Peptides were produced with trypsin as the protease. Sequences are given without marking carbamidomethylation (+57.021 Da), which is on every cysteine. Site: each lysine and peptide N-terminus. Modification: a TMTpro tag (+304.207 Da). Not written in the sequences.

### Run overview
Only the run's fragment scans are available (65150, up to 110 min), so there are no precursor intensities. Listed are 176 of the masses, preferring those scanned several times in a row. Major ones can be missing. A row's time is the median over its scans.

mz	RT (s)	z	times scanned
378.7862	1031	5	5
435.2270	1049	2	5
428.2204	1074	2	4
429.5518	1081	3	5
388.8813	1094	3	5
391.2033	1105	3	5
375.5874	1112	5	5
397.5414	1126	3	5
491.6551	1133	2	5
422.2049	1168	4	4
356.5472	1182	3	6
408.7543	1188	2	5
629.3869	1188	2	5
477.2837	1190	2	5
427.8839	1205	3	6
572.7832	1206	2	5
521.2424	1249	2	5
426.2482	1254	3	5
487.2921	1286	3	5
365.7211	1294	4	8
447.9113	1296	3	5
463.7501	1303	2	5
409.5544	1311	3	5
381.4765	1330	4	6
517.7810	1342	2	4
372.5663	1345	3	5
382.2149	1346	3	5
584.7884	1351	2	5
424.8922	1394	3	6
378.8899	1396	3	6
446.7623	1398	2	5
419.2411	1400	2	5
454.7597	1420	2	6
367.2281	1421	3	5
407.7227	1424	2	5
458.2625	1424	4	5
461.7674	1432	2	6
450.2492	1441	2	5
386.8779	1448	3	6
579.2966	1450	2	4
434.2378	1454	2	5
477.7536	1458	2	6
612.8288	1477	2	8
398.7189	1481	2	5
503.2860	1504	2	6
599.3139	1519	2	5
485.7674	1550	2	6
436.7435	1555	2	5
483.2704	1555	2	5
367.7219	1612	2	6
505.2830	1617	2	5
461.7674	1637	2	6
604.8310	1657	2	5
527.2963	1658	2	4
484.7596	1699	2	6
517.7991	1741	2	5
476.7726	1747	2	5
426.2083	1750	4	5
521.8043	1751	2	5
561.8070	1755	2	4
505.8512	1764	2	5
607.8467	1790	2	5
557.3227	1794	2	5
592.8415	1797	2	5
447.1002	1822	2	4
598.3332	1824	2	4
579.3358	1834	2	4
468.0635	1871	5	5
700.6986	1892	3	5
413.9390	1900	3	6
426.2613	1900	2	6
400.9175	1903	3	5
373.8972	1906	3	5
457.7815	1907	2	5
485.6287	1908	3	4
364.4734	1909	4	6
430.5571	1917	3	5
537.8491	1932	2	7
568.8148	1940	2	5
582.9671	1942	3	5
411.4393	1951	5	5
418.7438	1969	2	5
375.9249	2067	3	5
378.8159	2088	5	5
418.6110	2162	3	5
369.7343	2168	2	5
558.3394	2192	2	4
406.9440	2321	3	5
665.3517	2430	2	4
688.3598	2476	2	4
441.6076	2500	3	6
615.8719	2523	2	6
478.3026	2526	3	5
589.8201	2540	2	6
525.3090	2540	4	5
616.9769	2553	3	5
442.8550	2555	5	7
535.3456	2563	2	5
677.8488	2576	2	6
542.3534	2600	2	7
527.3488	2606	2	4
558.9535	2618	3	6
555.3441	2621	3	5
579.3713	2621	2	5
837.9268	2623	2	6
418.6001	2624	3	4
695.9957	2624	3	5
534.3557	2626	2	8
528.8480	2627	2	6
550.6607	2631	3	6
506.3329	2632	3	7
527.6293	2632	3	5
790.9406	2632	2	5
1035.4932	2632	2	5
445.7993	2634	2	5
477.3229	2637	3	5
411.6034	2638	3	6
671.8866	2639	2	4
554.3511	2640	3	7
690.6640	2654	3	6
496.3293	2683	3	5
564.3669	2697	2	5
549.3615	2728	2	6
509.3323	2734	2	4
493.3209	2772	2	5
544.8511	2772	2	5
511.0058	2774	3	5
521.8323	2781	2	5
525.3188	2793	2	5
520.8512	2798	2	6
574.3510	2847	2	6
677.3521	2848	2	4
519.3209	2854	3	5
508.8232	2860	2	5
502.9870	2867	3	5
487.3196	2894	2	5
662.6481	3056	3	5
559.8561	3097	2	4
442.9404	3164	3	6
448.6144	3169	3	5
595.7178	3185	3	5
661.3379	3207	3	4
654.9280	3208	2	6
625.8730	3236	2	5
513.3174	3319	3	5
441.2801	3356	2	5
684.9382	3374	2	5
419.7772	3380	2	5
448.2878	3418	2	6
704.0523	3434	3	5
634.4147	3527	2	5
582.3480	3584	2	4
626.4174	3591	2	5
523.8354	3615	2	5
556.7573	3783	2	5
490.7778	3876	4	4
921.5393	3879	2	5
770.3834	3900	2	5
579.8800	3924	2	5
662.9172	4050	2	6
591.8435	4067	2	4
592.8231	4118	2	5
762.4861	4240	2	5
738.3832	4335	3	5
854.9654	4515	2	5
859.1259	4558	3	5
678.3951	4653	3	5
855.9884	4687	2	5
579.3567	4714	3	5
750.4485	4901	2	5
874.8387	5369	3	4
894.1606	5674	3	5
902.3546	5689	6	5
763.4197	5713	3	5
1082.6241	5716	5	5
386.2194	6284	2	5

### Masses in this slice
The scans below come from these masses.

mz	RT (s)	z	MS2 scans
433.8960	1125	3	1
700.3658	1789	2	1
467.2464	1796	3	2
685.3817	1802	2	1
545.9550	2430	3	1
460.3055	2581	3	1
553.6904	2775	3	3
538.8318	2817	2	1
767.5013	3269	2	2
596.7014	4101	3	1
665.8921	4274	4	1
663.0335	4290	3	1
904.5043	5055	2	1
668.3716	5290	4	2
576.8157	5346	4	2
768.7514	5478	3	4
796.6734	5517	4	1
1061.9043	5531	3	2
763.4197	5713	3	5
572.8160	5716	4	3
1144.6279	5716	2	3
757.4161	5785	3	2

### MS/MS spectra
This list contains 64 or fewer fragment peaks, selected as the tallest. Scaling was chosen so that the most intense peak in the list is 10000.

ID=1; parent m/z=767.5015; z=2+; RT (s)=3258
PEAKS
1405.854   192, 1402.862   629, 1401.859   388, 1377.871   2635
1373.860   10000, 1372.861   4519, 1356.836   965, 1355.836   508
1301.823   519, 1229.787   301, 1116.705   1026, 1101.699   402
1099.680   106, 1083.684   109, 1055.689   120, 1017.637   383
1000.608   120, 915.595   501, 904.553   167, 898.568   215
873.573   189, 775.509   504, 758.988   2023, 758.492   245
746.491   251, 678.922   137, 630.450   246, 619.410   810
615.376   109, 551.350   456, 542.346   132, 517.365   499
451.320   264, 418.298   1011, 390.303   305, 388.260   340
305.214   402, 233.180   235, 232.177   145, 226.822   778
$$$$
Peak identities:
- 451.320: y1
- 619.410: y3
- 775.509: y4
- 388.260: y4 2+
- 904.553: y5
- 1017.637: y6
- 1116.705: y7
- 418.298: b1
- 517.365: b2
- 630.450: b3
- 915.595: b5
- 1083.684: b7
- 542.346: b7 2+
- 1000.608: y6-NH3
- 1099.680: y7-NH3
- 898.568: b5-NH3
- 390.303: a1
- 1055.689: a7
- 758.492: prec-H2O 2+
- 758.988: prec-NH3 2+
- 305.214: cleaved tag
Best hit: IVIERPAK, 99%

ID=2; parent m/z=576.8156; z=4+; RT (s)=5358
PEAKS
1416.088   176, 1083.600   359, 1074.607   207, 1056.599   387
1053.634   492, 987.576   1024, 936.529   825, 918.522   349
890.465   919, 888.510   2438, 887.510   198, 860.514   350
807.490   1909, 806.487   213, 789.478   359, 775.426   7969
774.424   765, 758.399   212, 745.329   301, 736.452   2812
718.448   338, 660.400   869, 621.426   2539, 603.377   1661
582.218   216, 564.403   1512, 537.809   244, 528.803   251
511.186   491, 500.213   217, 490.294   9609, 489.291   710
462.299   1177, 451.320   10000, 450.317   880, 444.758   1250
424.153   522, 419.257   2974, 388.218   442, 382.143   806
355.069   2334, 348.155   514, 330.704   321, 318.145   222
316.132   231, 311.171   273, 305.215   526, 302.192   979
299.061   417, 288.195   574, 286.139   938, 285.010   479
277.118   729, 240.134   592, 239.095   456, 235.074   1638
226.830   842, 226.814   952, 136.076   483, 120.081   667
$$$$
Peak identities:
- 451.320: y1
- 564.403: y2
- 621.426: y3
- 736.452: y4
- 807.490: y5
- 936.529: y6
- 1083.600: y7
- 419.257: b1
- 490.294: b2
- 603.377: b3
- 660.400: b4
- 775.426: b5
- 888.510: b6
- 987.576: b7
- 1074.607: b8
- 918.522: y6-H2O
- 758.399: b5-NH3
- 1056.599: b8-H2O
- 462.299: a2
- 860.514: a6
- 235.074: internal SM[Oxidation]
- 277.118: internal FE
- 286.139: internal IGD
- 348.155: internal FEA
- 382.143: internal SM[Oxidation]F
- 424.153: internal M[Oxidation]FE
- 511.186: internal SM[Oxidation]FE
- 120.081: imm. F
- 305.215: cleaved tag
Best hit: NAIGDIVSM[Oxidation]FEAN[Deamidated]GLK, 99%

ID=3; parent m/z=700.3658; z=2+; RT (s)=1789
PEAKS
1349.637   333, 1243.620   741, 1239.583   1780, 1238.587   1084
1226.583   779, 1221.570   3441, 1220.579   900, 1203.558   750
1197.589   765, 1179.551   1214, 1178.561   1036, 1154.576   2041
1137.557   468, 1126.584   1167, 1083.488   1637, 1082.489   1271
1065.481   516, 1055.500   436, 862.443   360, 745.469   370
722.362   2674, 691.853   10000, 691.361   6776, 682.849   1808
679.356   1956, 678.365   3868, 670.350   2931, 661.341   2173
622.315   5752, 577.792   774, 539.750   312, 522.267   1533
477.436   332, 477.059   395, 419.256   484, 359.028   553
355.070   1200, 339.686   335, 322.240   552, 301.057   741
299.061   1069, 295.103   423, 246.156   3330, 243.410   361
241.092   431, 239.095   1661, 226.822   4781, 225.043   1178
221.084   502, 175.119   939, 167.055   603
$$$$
Peak identities:
- 175.119: y1
- 246.156: y2
- 522.267: y4
- 678.365: y5
- 339.686: y5 2+
- 419.256: b1
- 722.362: b4
- 1154.576: b7
- 577.792: b7 2+
- 661.341: y5-NH3
- 1137.557: b7-NH3
- 1126.584: a7
- 691.361: prec-H2O 2+
- 691.853: prec-NH3 2+
Best hit: NTSDRFEAR, 95%

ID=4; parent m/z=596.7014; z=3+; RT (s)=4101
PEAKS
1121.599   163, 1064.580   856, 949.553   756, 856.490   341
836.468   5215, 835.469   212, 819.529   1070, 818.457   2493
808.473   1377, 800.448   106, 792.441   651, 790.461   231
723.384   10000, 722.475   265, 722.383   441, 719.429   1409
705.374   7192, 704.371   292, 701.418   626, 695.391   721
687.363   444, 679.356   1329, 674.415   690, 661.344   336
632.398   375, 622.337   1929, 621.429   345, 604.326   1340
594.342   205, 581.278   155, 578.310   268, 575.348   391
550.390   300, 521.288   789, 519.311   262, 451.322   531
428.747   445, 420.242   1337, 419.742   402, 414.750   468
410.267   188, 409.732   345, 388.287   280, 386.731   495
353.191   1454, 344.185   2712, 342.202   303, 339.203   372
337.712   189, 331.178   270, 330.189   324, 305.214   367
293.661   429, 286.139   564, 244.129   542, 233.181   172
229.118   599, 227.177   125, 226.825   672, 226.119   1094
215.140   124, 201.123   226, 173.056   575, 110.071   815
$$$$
Peak identities:
- 451.322: y1
- 550.390: y2
- 621.429: y3
- 722.475: y4
- 819.529: y5
- 410.267: y5 2+
- 519.311: b2
- 632.398: b3
- 719.429: b4
- 856.490: b5
- 428.747: b5 2+
- 701.418: b4-H2O
- 419.742: b5-H2O 2+
- 110.071: imm. H
- 305.214: cleaved tag
Best hit: VDLSHIPTAVK, 90%

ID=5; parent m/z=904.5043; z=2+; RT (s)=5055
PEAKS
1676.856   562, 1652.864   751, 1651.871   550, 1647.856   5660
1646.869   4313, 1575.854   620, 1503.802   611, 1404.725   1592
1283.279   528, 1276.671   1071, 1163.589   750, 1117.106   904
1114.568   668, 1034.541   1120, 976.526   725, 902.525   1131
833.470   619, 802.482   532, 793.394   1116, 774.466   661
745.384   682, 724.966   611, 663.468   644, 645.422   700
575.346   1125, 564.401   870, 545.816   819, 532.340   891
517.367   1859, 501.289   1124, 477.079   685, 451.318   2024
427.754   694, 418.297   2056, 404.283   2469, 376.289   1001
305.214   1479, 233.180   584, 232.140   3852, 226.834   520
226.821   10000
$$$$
Peak identities:
- 793.394: y6
- 1034.541: y8
- 1163.589: y9
- 1276.671: y10
- 1404.725: y11
- 404.283: b1
- 532.340: b2
- 645.422: b3
- 774.466: b4
- 902.525: b5
- 376.289: a1
- 305.214: cleaved tag
Best hit: VQIEQLSPTFWR, 99%

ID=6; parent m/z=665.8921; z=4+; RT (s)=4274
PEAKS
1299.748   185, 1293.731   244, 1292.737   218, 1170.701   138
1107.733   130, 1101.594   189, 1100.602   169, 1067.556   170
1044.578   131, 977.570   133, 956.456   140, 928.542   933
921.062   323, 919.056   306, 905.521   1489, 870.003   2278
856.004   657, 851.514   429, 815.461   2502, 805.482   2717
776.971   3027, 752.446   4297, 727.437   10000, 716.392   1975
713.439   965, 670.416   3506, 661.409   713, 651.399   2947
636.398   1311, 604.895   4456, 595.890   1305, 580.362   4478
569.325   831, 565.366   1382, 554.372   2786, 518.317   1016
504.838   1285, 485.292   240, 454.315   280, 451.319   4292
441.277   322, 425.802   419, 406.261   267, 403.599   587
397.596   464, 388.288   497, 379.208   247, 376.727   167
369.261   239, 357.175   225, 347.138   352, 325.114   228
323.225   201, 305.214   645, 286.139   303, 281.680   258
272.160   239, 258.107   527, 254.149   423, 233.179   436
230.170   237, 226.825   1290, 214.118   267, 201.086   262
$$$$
Peak identities:
- 451.319: y1
- 580.362: y2
- 651.399: y3
- 752.446: y4
- 376.727: y4 2+
- 851.514: y5
- 369.261: b1 2+
- 425.802: b2 2+
- 454.315: b3 2+
- 504.838: b4 2+
- 1107.733: b5
- 554.372: b5 2+
- 604.895: b6 2+
- 670.416: b7 2+
- 727.437: b8 2+
- 776.971: b9 2+
- 805.482: b10 2+
- 870.003: b11 2+
- 905.521: b12 2+
- 281.680: y2-H2O 2+
- 595.890: b6-H2O 2+
- 661.409: b7-H2O 2+
- 201.086: internal EA
- 214.118: internal NV
- 254.149: internal IGT-H2O
- 258.107: internal GEA
- 272.160: internal IGT
- 286.139: internal VGE
- 347.138: internal TMN
- 357.175: internal VGEA
- 305.214: cleaved tag
Best hit: KIGTVTMNVGEAVTAEK, 99%

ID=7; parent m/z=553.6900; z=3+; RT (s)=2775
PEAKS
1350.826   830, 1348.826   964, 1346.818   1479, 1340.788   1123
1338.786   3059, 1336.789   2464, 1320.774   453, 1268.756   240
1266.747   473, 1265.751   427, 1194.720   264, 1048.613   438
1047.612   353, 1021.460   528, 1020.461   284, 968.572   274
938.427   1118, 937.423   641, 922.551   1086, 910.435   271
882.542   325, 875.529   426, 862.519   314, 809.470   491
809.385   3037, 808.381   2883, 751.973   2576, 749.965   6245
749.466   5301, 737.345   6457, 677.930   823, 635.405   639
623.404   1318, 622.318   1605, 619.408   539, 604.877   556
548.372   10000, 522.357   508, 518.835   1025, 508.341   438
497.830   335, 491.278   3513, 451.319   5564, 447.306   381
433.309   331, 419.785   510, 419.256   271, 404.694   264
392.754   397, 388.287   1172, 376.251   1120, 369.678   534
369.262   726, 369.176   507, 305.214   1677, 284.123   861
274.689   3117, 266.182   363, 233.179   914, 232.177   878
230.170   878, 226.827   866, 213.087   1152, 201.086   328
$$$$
Peak identities:
- 451.319: y1
- 522.357: y2
- 623.404: y3
- 809.470: y5
- 922.551: y6
- 369.262: b1 2+
- 518.835: b4 2+
- 604.877: b6 2+
- 433.309: y1-H2O
- 305.214: cleaved tag
Best hit: KLADTAK, 90%
Probably co-isolated: ADMDAETAPK (3+), giving b2 491.278, y2 548.372, y3 619.408, b3 622.318, b4 737.345, b5 808.381, b6 937.423

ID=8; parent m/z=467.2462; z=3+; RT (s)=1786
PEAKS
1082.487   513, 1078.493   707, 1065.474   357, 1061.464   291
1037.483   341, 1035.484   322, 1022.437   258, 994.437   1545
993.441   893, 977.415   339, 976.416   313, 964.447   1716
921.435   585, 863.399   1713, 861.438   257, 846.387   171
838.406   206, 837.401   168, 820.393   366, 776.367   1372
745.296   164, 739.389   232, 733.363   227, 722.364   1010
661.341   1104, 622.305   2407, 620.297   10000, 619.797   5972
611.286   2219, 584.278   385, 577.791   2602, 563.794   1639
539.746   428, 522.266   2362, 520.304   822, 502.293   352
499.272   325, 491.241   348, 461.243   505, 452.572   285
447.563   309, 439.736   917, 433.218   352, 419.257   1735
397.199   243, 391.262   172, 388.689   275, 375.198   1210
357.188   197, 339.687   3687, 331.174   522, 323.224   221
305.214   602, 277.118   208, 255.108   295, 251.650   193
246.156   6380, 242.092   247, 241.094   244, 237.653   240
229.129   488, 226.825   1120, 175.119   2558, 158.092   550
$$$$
Same neutral mass as scan 3, in a different charge state and at about the same time. The peaks in common include that scan's b1, b4, b7 2+, y1, y2, y4 and y5 2+.
Peak identities:
- 175.119: y1
- 246.156: y2
- 375.198: y3
- 522.266: y4
- 339.687: y5 2+
- 397.199: y6 2+
- 491.241: y8 2+
- 419.257: b1
- 520.304: b2
- 722.364: b4
- 439.736: b5 2+
- 577.791: b7 2+
- 158.092: y1-NH3
- 229.129: y2-NH3
- 357.188: y3-H2O
- 661.341: y5-NH3
- 331.174: y5-NH3 2+
- 776.367: y6-NH3
- 388.689: y6-NH3 2+
- 863.399: y7-NH3
- 964.447: y8-NH3
- 502.293: b2-H2O
- 861.438: b5-NH3
- 391.262: a1
- 461.243: prec-H2O 3+
- 277.118: internal FE
- 433.218: internal RFE
- 305.214: cleaved tag
Best hit: NTSDRFEAR, 99%

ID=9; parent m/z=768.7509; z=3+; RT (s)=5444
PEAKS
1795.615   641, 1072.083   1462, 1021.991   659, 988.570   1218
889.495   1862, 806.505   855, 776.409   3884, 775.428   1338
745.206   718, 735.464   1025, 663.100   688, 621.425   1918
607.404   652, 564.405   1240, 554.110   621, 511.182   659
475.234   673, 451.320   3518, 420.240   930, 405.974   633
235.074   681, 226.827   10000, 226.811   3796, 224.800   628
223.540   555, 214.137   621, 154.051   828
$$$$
Same neutral mass as scan 2, at another charge. A modification may sit on another residue here, which would move the fragments between the two sites. Shared peaks include scan 2's y1, y2 and y3.
Peak identities:
- 451.320: y1
- 564.405: y2
- 621.425: y3
- 735.464: y4
- 806.505: y5
- 420.240: b1
- 776.409: b5
- 889.495: b6
- 988.570: b7
- 511.182: internal SM[Oxidation]FE
Best hit: N[Deamidated]AIGDIVSM[Oxidation]FEANGLK, 98%

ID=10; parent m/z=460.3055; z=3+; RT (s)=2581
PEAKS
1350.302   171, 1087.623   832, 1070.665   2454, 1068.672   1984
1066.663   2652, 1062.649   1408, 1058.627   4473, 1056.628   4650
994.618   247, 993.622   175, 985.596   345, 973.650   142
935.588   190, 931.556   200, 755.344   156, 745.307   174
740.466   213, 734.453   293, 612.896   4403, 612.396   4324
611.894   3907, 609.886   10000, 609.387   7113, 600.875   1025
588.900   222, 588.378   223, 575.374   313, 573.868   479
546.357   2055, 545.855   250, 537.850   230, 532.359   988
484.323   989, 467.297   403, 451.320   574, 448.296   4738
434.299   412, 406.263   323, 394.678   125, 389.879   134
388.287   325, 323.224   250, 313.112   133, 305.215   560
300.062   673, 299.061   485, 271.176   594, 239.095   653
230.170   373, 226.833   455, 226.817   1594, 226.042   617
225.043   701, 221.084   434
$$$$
Peak identities: nothing assigned
Best hit: no confident match

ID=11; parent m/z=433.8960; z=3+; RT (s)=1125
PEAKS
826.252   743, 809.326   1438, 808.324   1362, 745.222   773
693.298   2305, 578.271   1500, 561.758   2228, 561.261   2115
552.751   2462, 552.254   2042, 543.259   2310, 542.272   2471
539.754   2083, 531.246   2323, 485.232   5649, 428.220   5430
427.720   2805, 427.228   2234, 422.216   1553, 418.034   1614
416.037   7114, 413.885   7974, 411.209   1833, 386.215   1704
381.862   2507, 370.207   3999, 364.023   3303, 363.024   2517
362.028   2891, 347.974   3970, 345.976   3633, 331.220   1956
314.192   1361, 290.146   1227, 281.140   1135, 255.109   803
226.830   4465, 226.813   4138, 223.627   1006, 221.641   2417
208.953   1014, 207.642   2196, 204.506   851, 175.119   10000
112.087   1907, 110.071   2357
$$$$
Peak identities:
- 175.119: y1
- 331.220: y2
- 223.627: y3 2+
- 281.140: y4 2+
- 370.207: b3 2+
- 427.720: b4 2+
- 485.232: b5 2+
- 314.192: y2-NH3
- 543.259: y4-H2O
- 428.220: prec-NH3 3+
- 112.087: imm. R-NH3
Best hit: RYDDDRR, 40%; else something unlisted, 60%

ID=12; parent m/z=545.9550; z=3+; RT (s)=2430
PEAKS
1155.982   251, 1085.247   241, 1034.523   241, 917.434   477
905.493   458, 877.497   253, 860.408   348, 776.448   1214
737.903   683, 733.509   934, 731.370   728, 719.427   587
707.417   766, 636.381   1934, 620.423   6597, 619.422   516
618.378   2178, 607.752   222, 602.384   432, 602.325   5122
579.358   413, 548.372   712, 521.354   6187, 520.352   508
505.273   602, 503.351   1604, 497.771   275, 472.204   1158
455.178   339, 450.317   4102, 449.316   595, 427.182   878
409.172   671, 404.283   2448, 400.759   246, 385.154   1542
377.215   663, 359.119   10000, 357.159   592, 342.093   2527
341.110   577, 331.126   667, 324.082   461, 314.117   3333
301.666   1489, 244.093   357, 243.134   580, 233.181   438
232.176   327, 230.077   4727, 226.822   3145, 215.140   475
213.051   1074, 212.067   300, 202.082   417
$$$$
Peak identities:
- 377.215: y3
- 505.273: y4
- 602.325: y5
- 301.666: y5 2+
- 731.370: y6
- 860.408: y7
- 917.434: y8
- 404.283: b1
- 503.351: b2
- 618.378: b3
- 719.427: b4
- 776.448: b5
- 905.493: b6
- 1034.523: b7
- 877.497: a6
Best hit: VVDTGEEPQTTR, 99%

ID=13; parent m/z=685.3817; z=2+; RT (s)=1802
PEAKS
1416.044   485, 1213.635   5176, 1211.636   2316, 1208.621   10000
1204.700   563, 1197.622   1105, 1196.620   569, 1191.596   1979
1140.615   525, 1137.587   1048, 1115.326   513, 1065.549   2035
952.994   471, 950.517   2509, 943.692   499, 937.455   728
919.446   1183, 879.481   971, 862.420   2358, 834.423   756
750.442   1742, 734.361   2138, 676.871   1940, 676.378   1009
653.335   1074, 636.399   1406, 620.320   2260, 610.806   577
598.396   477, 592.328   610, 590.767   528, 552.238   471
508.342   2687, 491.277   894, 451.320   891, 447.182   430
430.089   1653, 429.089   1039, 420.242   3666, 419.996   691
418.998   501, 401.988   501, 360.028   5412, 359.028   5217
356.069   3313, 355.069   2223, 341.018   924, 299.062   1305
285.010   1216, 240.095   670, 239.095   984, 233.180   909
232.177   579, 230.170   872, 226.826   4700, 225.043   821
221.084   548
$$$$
Peak identities:
- 451.320: y1
- 508.342: y2
- 636.399: y3
- 750.442: y4
- 879.481: y5
- 950.517: y6
- 420.242: b1
- 491.277: b2
- 620.320: b3
- 734.361: b4
- 862.420: b5
- 919.446: b6
- 592.328: a3
- 834.423: a5
- 676.378: prec-H2O 2+
- 676.871: prec-NH3 2+
Best hit: DAENQGK, 99%

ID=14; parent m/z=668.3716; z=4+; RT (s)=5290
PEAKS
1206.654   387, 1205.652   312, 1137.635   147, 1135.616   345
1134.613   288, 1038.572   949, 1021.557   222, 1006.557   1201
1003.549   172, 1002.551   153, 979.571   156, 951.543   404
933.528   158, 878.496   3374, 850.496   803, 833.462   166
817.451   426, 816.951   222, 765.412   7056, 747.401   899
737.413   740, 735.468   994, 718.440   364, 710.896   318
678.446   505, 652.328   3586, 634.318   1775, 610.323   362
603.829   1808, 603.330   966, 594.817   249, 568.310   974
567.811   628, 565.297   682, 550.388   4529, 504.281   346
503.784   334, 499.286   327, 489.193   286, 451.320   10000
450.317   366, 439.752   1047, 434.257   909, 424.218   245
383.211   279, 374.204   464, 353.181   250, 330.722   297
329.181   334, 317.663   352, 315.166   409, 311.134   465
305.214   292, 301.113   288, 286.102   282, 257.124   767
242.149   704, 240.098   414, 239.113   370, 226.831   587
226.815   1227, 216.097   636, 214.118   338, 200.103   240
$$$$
Peak identities:
- 451.320: y1
- 550.388: y2
- 678.446: y3
- 735.468: y4
- 850.496: y5
- 951.543: y6
- 1038.572: y7
- 1137.635: y8
- 434.257: b1
- 565.297: b2
- 652.328: b3
- 765.412: b4
- 878.496: b5
- 1006.557: b6
- 1134.613: b7
- 1205.652: b8
- 718.440: y4-NH3
- 833.462: y5-NH3
- 933.528: y6-H2O
- 634.318: b3-H2O
- 747.401: b4-H2O
- 737.413: a4
- 200.103: internal QA
- 214.118: internal NV
- 216.097: internal TN
- 242.149: internal LQ
- 257.124: internal QQ
- 301.113: internal DGQ
- 315.166: internal TNV
- 329.181: internal LTN
- 305.214: cleaved tag
- 1135.616: b7 isotope
- 1206.654: b8 isotope
Best hit: EMSLLQQALTNVSTDGQVK, 99%

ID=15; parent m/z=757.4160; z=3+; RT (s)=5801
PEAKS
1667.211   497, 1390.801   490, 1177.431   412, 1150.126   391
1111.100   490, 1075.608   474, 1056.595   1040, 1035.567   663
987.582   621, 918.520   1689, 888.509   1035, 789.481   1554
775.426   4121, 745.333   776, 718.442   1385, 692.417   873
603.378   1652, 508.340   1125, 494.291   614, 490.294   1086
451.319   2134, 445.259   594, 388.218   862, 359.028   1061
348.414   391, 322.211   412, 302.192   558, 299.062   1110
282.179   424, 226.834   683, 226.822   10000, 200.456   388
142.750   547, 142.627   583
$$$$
Against scan 2, the neutral mass is about 34.01 Da lighter. The peaks in common include that scan's b2, b3, b5, b6, b7 and y1.
Peak identities:
- 451.319: y1
- 718.442: y4
- 789.481: y5
- 918.520: y6
- 490.294: b2
- 603.378: b3
- 775.426: b5
- 888.509: b6
- 987.582: b7
- 1056.595: b8-H2O
Best hit: NAIGDIVSMFEAN[Ammonia-loss]GLK, 70%; else something unlisted, 30%

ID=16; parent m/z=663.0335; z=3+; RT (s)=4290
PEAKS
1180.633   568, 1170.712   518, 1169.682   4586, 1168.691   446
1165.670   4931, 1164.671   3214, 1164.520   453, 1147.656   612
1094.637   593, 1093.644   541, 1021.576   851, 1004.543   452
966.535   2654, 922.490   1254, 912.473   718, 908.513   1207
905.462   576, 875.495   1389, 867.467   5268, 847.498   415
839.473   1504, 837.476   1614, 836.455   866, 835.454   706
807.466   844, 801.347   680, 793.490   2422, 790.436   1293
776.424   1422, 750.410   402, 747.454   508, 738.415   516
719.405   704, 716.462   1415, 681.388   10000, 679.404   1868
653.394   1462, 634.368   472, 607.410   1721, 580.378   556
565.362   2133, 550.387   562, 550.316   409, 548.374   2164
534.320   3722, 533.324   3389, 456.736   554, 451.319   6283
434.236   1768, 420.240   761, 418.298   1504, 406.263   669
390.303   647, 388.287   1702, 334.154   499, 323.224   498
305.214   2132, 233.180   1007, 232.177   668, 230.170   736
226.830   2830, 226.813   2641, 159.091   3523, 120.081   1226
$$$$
Peak identities:
- 451.319: y1
- 565.362: y2
- 679.404: y3
- 807.466: y4
- 922.490: y5
- 406.263: b1
- 534.320: b2
- 681.388: b3
- 867.467: b4
- 966.535: b5
- 1180.633: b7
- 790.436: y4-NH3
- 905.462: y5-NH3
- 653.394: a3
- 839.473: a4
- 334.154: internal FW
- 120.081: imm. F
- 159.091: imm. W
- 305.214: cleaved tag
Best hit: TQFWVVDQNNK, 99%

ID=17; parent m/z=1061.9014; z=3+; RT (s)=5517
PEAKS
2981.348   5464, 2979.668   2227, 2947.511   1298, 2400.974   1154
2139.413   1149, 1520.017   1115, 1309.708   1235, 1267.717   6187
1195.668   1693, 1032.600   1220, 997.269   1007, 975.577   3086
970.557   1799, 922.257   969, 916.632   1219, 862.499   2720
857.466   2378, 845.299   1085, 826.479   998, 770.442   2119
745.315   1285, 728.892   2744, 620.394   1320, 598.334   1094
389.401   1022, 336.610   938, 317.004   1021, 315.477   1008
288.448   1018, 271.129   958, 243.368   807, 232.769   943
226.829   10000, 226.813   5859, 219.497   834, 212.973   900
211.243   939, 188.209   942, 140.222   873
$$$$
Peak identities:
- 770.442: y4
- 857.466: y5
- 970.557: y6
- 1267.717: y9
- 620.394: b3
- 862.499: b5
- 975.577: b6
- 1032.600: b7
- 1195.668: b8
- 1309.708: b9
Best hit: TTLNQLGYNFEM[Oxidation]AIPTVISGDFK, 90%

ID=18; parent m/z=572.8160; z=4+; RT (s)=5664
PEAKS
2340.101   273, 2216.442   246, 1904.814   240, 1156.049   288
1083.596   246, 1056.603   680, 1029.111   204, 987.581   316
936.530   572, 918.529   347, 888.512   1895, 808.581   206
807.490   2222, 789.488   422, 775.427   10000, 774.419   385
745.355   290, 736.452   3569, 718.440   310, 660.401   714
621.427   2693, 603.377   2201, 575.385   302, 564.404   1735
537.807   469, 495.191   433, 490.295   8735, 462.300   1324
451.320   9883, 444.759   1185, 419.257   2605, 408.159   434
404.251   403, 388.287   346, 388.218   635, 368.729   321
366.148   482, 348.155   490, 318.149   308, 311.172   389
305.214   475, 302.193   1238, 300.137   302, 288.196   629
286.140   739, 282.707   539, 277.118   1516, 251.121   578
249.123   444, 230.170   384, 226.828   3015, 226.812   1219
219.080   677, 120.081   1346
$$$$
Against scan 9, the neutral mass is about 16.00 Da lighter. The peaks in common include that scan's y1, y2 and y3.
Peak identities:
- 451.320: y1
- 564.404: y2
- 282.707: y2 2+
- 621.427: y3
- 736.452: y4
- 368.729: y4 2+
- 807.490: y5
- 404.251: y5 2+
- 936.530: y6
- 1083.596: y7
- 419.257: b1
- 490.295: b2
- 603.377: b3
- 660.401: b4
- 775.427: b5
- 888.512: b6
- 987.581: b7
- 718.440: y4-H2O
- 918.529: y6-H2O
- 1056.603: b8-H2O
- 462.300: a2
- 575.385: a3
- 219.080: internal SM
- 249.123: internal FE-CO
- 277.118: internal FE
- 286.140: internal IGD
- 300.137: internal VSM-H2O
- 318.149: internal VSM
- 348.155: internal FEA
- 366.148: internal SMF
- 408.159: internal MFE
- 495.191: internal SMFE
- 120.081: imm. F
- 305.214: cleaved tag
Best hit: NAIGDIVSMFEAN[Deamidated]GLK, 99%

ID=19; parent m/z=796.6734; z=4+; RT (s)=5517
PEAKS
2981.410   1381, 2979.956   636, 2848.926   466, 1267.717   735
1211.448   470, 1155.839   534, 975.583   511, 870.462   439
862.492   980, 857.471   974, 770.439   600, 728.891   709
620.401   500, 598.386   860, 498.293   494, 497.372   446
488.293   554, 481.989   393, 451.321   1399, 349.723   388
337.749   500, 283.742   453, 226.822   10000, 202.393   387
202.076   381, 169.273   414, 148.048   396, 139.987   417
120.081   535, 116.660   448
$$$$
Same neutral mass as scan 17, at another charge and at about the same time. Shared peaks include scan 17's b3, b5, b6, y4, y5 and y9.
Peak identities:
- 451.321: y1
- 598.386: y2
- 770.439: y4
- 857.471: y5
- 1267.717: y9
- 620.401: b3
- 862.492: b5
- 975.583: b6
- 498.293: internal PTVIS
- 120.081: imm. F
Best hit: TTLNQLGYNFEM[Oxidation]AIPTVISGDFK, 90%

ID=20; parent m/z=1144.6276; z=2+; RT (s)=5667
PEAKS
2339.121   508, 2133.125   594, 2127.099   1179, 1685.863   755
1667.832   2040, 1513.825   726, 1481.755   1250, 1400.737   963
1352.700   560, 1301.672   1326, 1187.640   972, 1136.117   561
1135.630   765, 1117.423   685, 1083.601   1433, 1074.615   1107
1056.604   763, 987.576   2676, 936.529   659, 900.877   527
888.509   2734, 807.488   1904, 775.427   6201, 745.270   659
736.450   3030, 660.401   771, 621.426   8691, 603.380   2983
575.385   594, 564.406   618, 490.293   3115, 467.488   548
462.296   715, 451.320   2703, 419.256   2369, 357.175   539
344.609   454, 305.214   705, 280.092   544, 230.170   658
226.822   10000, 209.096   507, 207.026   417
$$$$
The same neutral mass as scan 18, in a different charge state and at about the same time. Shared peaks include scan 18's b7, y1, y2, y3, y4, y5, y6 and y7.
Peak identities:
- 451.320: y1
- 564.406: y2
- 621.426: y3
- 736.450: y4
- 807.488: y5
- 936.529: y6
- 1083.601: y7
- 1301.672: y9
- 1400.737: y10
- 1513.825: y11
- 1685.863: y13
- 419.256: b1
- 490.293: b2
- 603.380: b3
- 660.401: b4
- 775.427: b5
- 888.509: b6
- 987.576: b7
- 1074.615: b8
- 1481.755: b11
- 1667.832: b13
- 1056.604: b8-H2O
- 1187.640: b9-H2O
- 462.296: a2
- 575.385: a3
- 1135.630: prec-H2O 2+
- 1136.117: prec-NH3 2+
- 357.175: internal AIGD
- 305.214: cleaved tag
Best hit: NAIGDIVSMFEAN[Deamidated]GLK, 99%

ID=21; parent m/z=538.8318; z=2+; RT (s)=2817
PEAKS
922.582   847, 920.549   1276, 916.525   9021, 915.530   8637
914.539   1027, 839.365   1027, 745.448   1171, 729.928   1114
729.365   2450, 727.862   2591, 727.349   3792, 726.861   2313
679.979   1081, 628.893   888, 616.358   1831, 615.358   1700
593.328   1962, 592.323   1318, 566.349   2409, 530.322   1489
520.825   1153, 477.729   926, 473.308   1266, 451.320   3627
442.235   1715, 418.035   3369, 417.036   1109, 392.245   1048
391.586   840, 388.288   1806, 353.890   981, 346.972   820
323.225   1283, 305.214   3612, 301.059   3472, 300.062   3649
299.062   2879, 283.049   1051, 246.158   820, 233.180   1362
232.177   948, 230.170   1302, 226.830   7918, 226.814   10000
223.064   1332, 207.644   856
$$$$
Peak identities: nothing assigned
Best hit: none found

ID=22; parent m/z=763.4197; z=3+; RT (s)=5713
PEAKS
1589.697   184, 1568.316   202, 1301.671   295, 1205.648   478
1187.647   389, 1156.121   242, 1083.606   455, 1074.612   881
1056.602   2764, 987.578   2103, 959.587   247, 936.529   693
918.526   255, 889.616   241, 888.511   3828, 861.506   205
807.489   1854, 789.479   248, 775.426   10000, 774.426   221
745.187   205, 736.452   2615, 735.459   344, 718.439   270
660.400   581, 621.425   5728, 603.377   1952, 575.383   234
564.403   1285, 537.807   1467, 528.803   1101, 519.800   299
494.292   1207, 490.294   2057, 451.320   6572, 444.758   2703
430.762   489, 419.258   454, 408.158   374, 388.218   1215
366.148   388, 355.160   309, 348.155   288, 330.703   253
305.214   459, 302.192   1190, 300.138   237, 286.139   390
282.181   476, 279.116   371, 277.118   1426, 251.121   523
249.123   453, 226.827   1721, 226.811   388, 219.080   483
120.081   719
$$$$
Same neutral mass as scan 18, at another charge. Recurring here: that scan's b7, y1, y2, y3, y4, y5, y6 and y7.
Peak identities:
- 451.320: y1
- 564.403: y2
- 621.425: y3
- 736.452: y4
- 807.489: y5
- 936.529: y6
- 1083.606: y7
- 1301.671: y9
- 419.258: b1
- 490.294: b2
- 603.377: b3
- 660.400: b4
- 775.426: b5
- 888.511: b6
- 987.578: b7
- 1074.612: b8
- 1205.648: b9
- 718.439: y4-H2O
- 918.526: y6-H2O
- 1056.602: b8-H2O
- 1187.647: b9-H2O
- 575.383: a3
- 959.587: a7
- 219.080: internal SM
- 249.123: internal FE-CO
- 251.121: internal MF-CO
- 277.118: internal FE
- 279.116: internal MF
- 286.139: internal IGD
- 348.155: internal FEA
- 366.148: internal SMF
- 408.158: internal MFE
- 120.081: imm. F
- 305.214: cleaved tag
Best hit: NAIGDIVSMFEAN[Deamidated]GLK, 99%

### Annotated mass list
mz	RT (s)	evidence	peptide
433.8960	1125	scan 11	RYDDDRR (only a guess)
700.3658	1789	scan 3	NTSDRFEAR
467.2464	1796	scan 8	NTSDRFEAR
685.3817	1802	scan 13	DAENQGK
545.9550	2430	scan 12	VVDTGEEPQTTR
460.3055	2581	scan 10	no label
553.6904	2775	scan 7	KLADTAK
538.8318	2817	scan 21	no label
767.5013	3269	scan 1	IVIERPAK
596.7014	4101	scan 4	VDLSHIPTAVK
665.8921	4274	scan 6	KIGTVTMNVGEAVTAEK
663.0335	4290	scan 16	TQFWVVDQNNK
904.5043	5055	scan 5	VQIEQLSPTFWR
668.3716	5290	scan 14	EMSLLQQALTNVSTDGQVK
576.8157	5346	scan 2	NAIGDIVSM[Oxidation]FEAN[Deamidated]GLK
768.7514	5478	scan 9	N[Deamidated]AIGDIVSM[Oxidation]FEANGLK
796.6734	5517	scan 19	TTLNQLGYNFEM[Oxidation]AIPTVISGDFK
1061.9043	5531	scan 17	TTLNQLGYNFEM[Oxidation]AIPTVISGDFK
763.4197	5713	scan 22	NAIGDIVSMFEAN[Deamidated]GLK
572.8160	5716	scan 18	NAIGDIVSMFEAN[Deamidated]GLK
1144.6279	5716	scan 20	NAIGDIVSMFEAN[Deamidated]GLK
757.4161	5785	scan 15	NAIGDIVSMFEAN[Ammonia-loss]GLK (uncertain)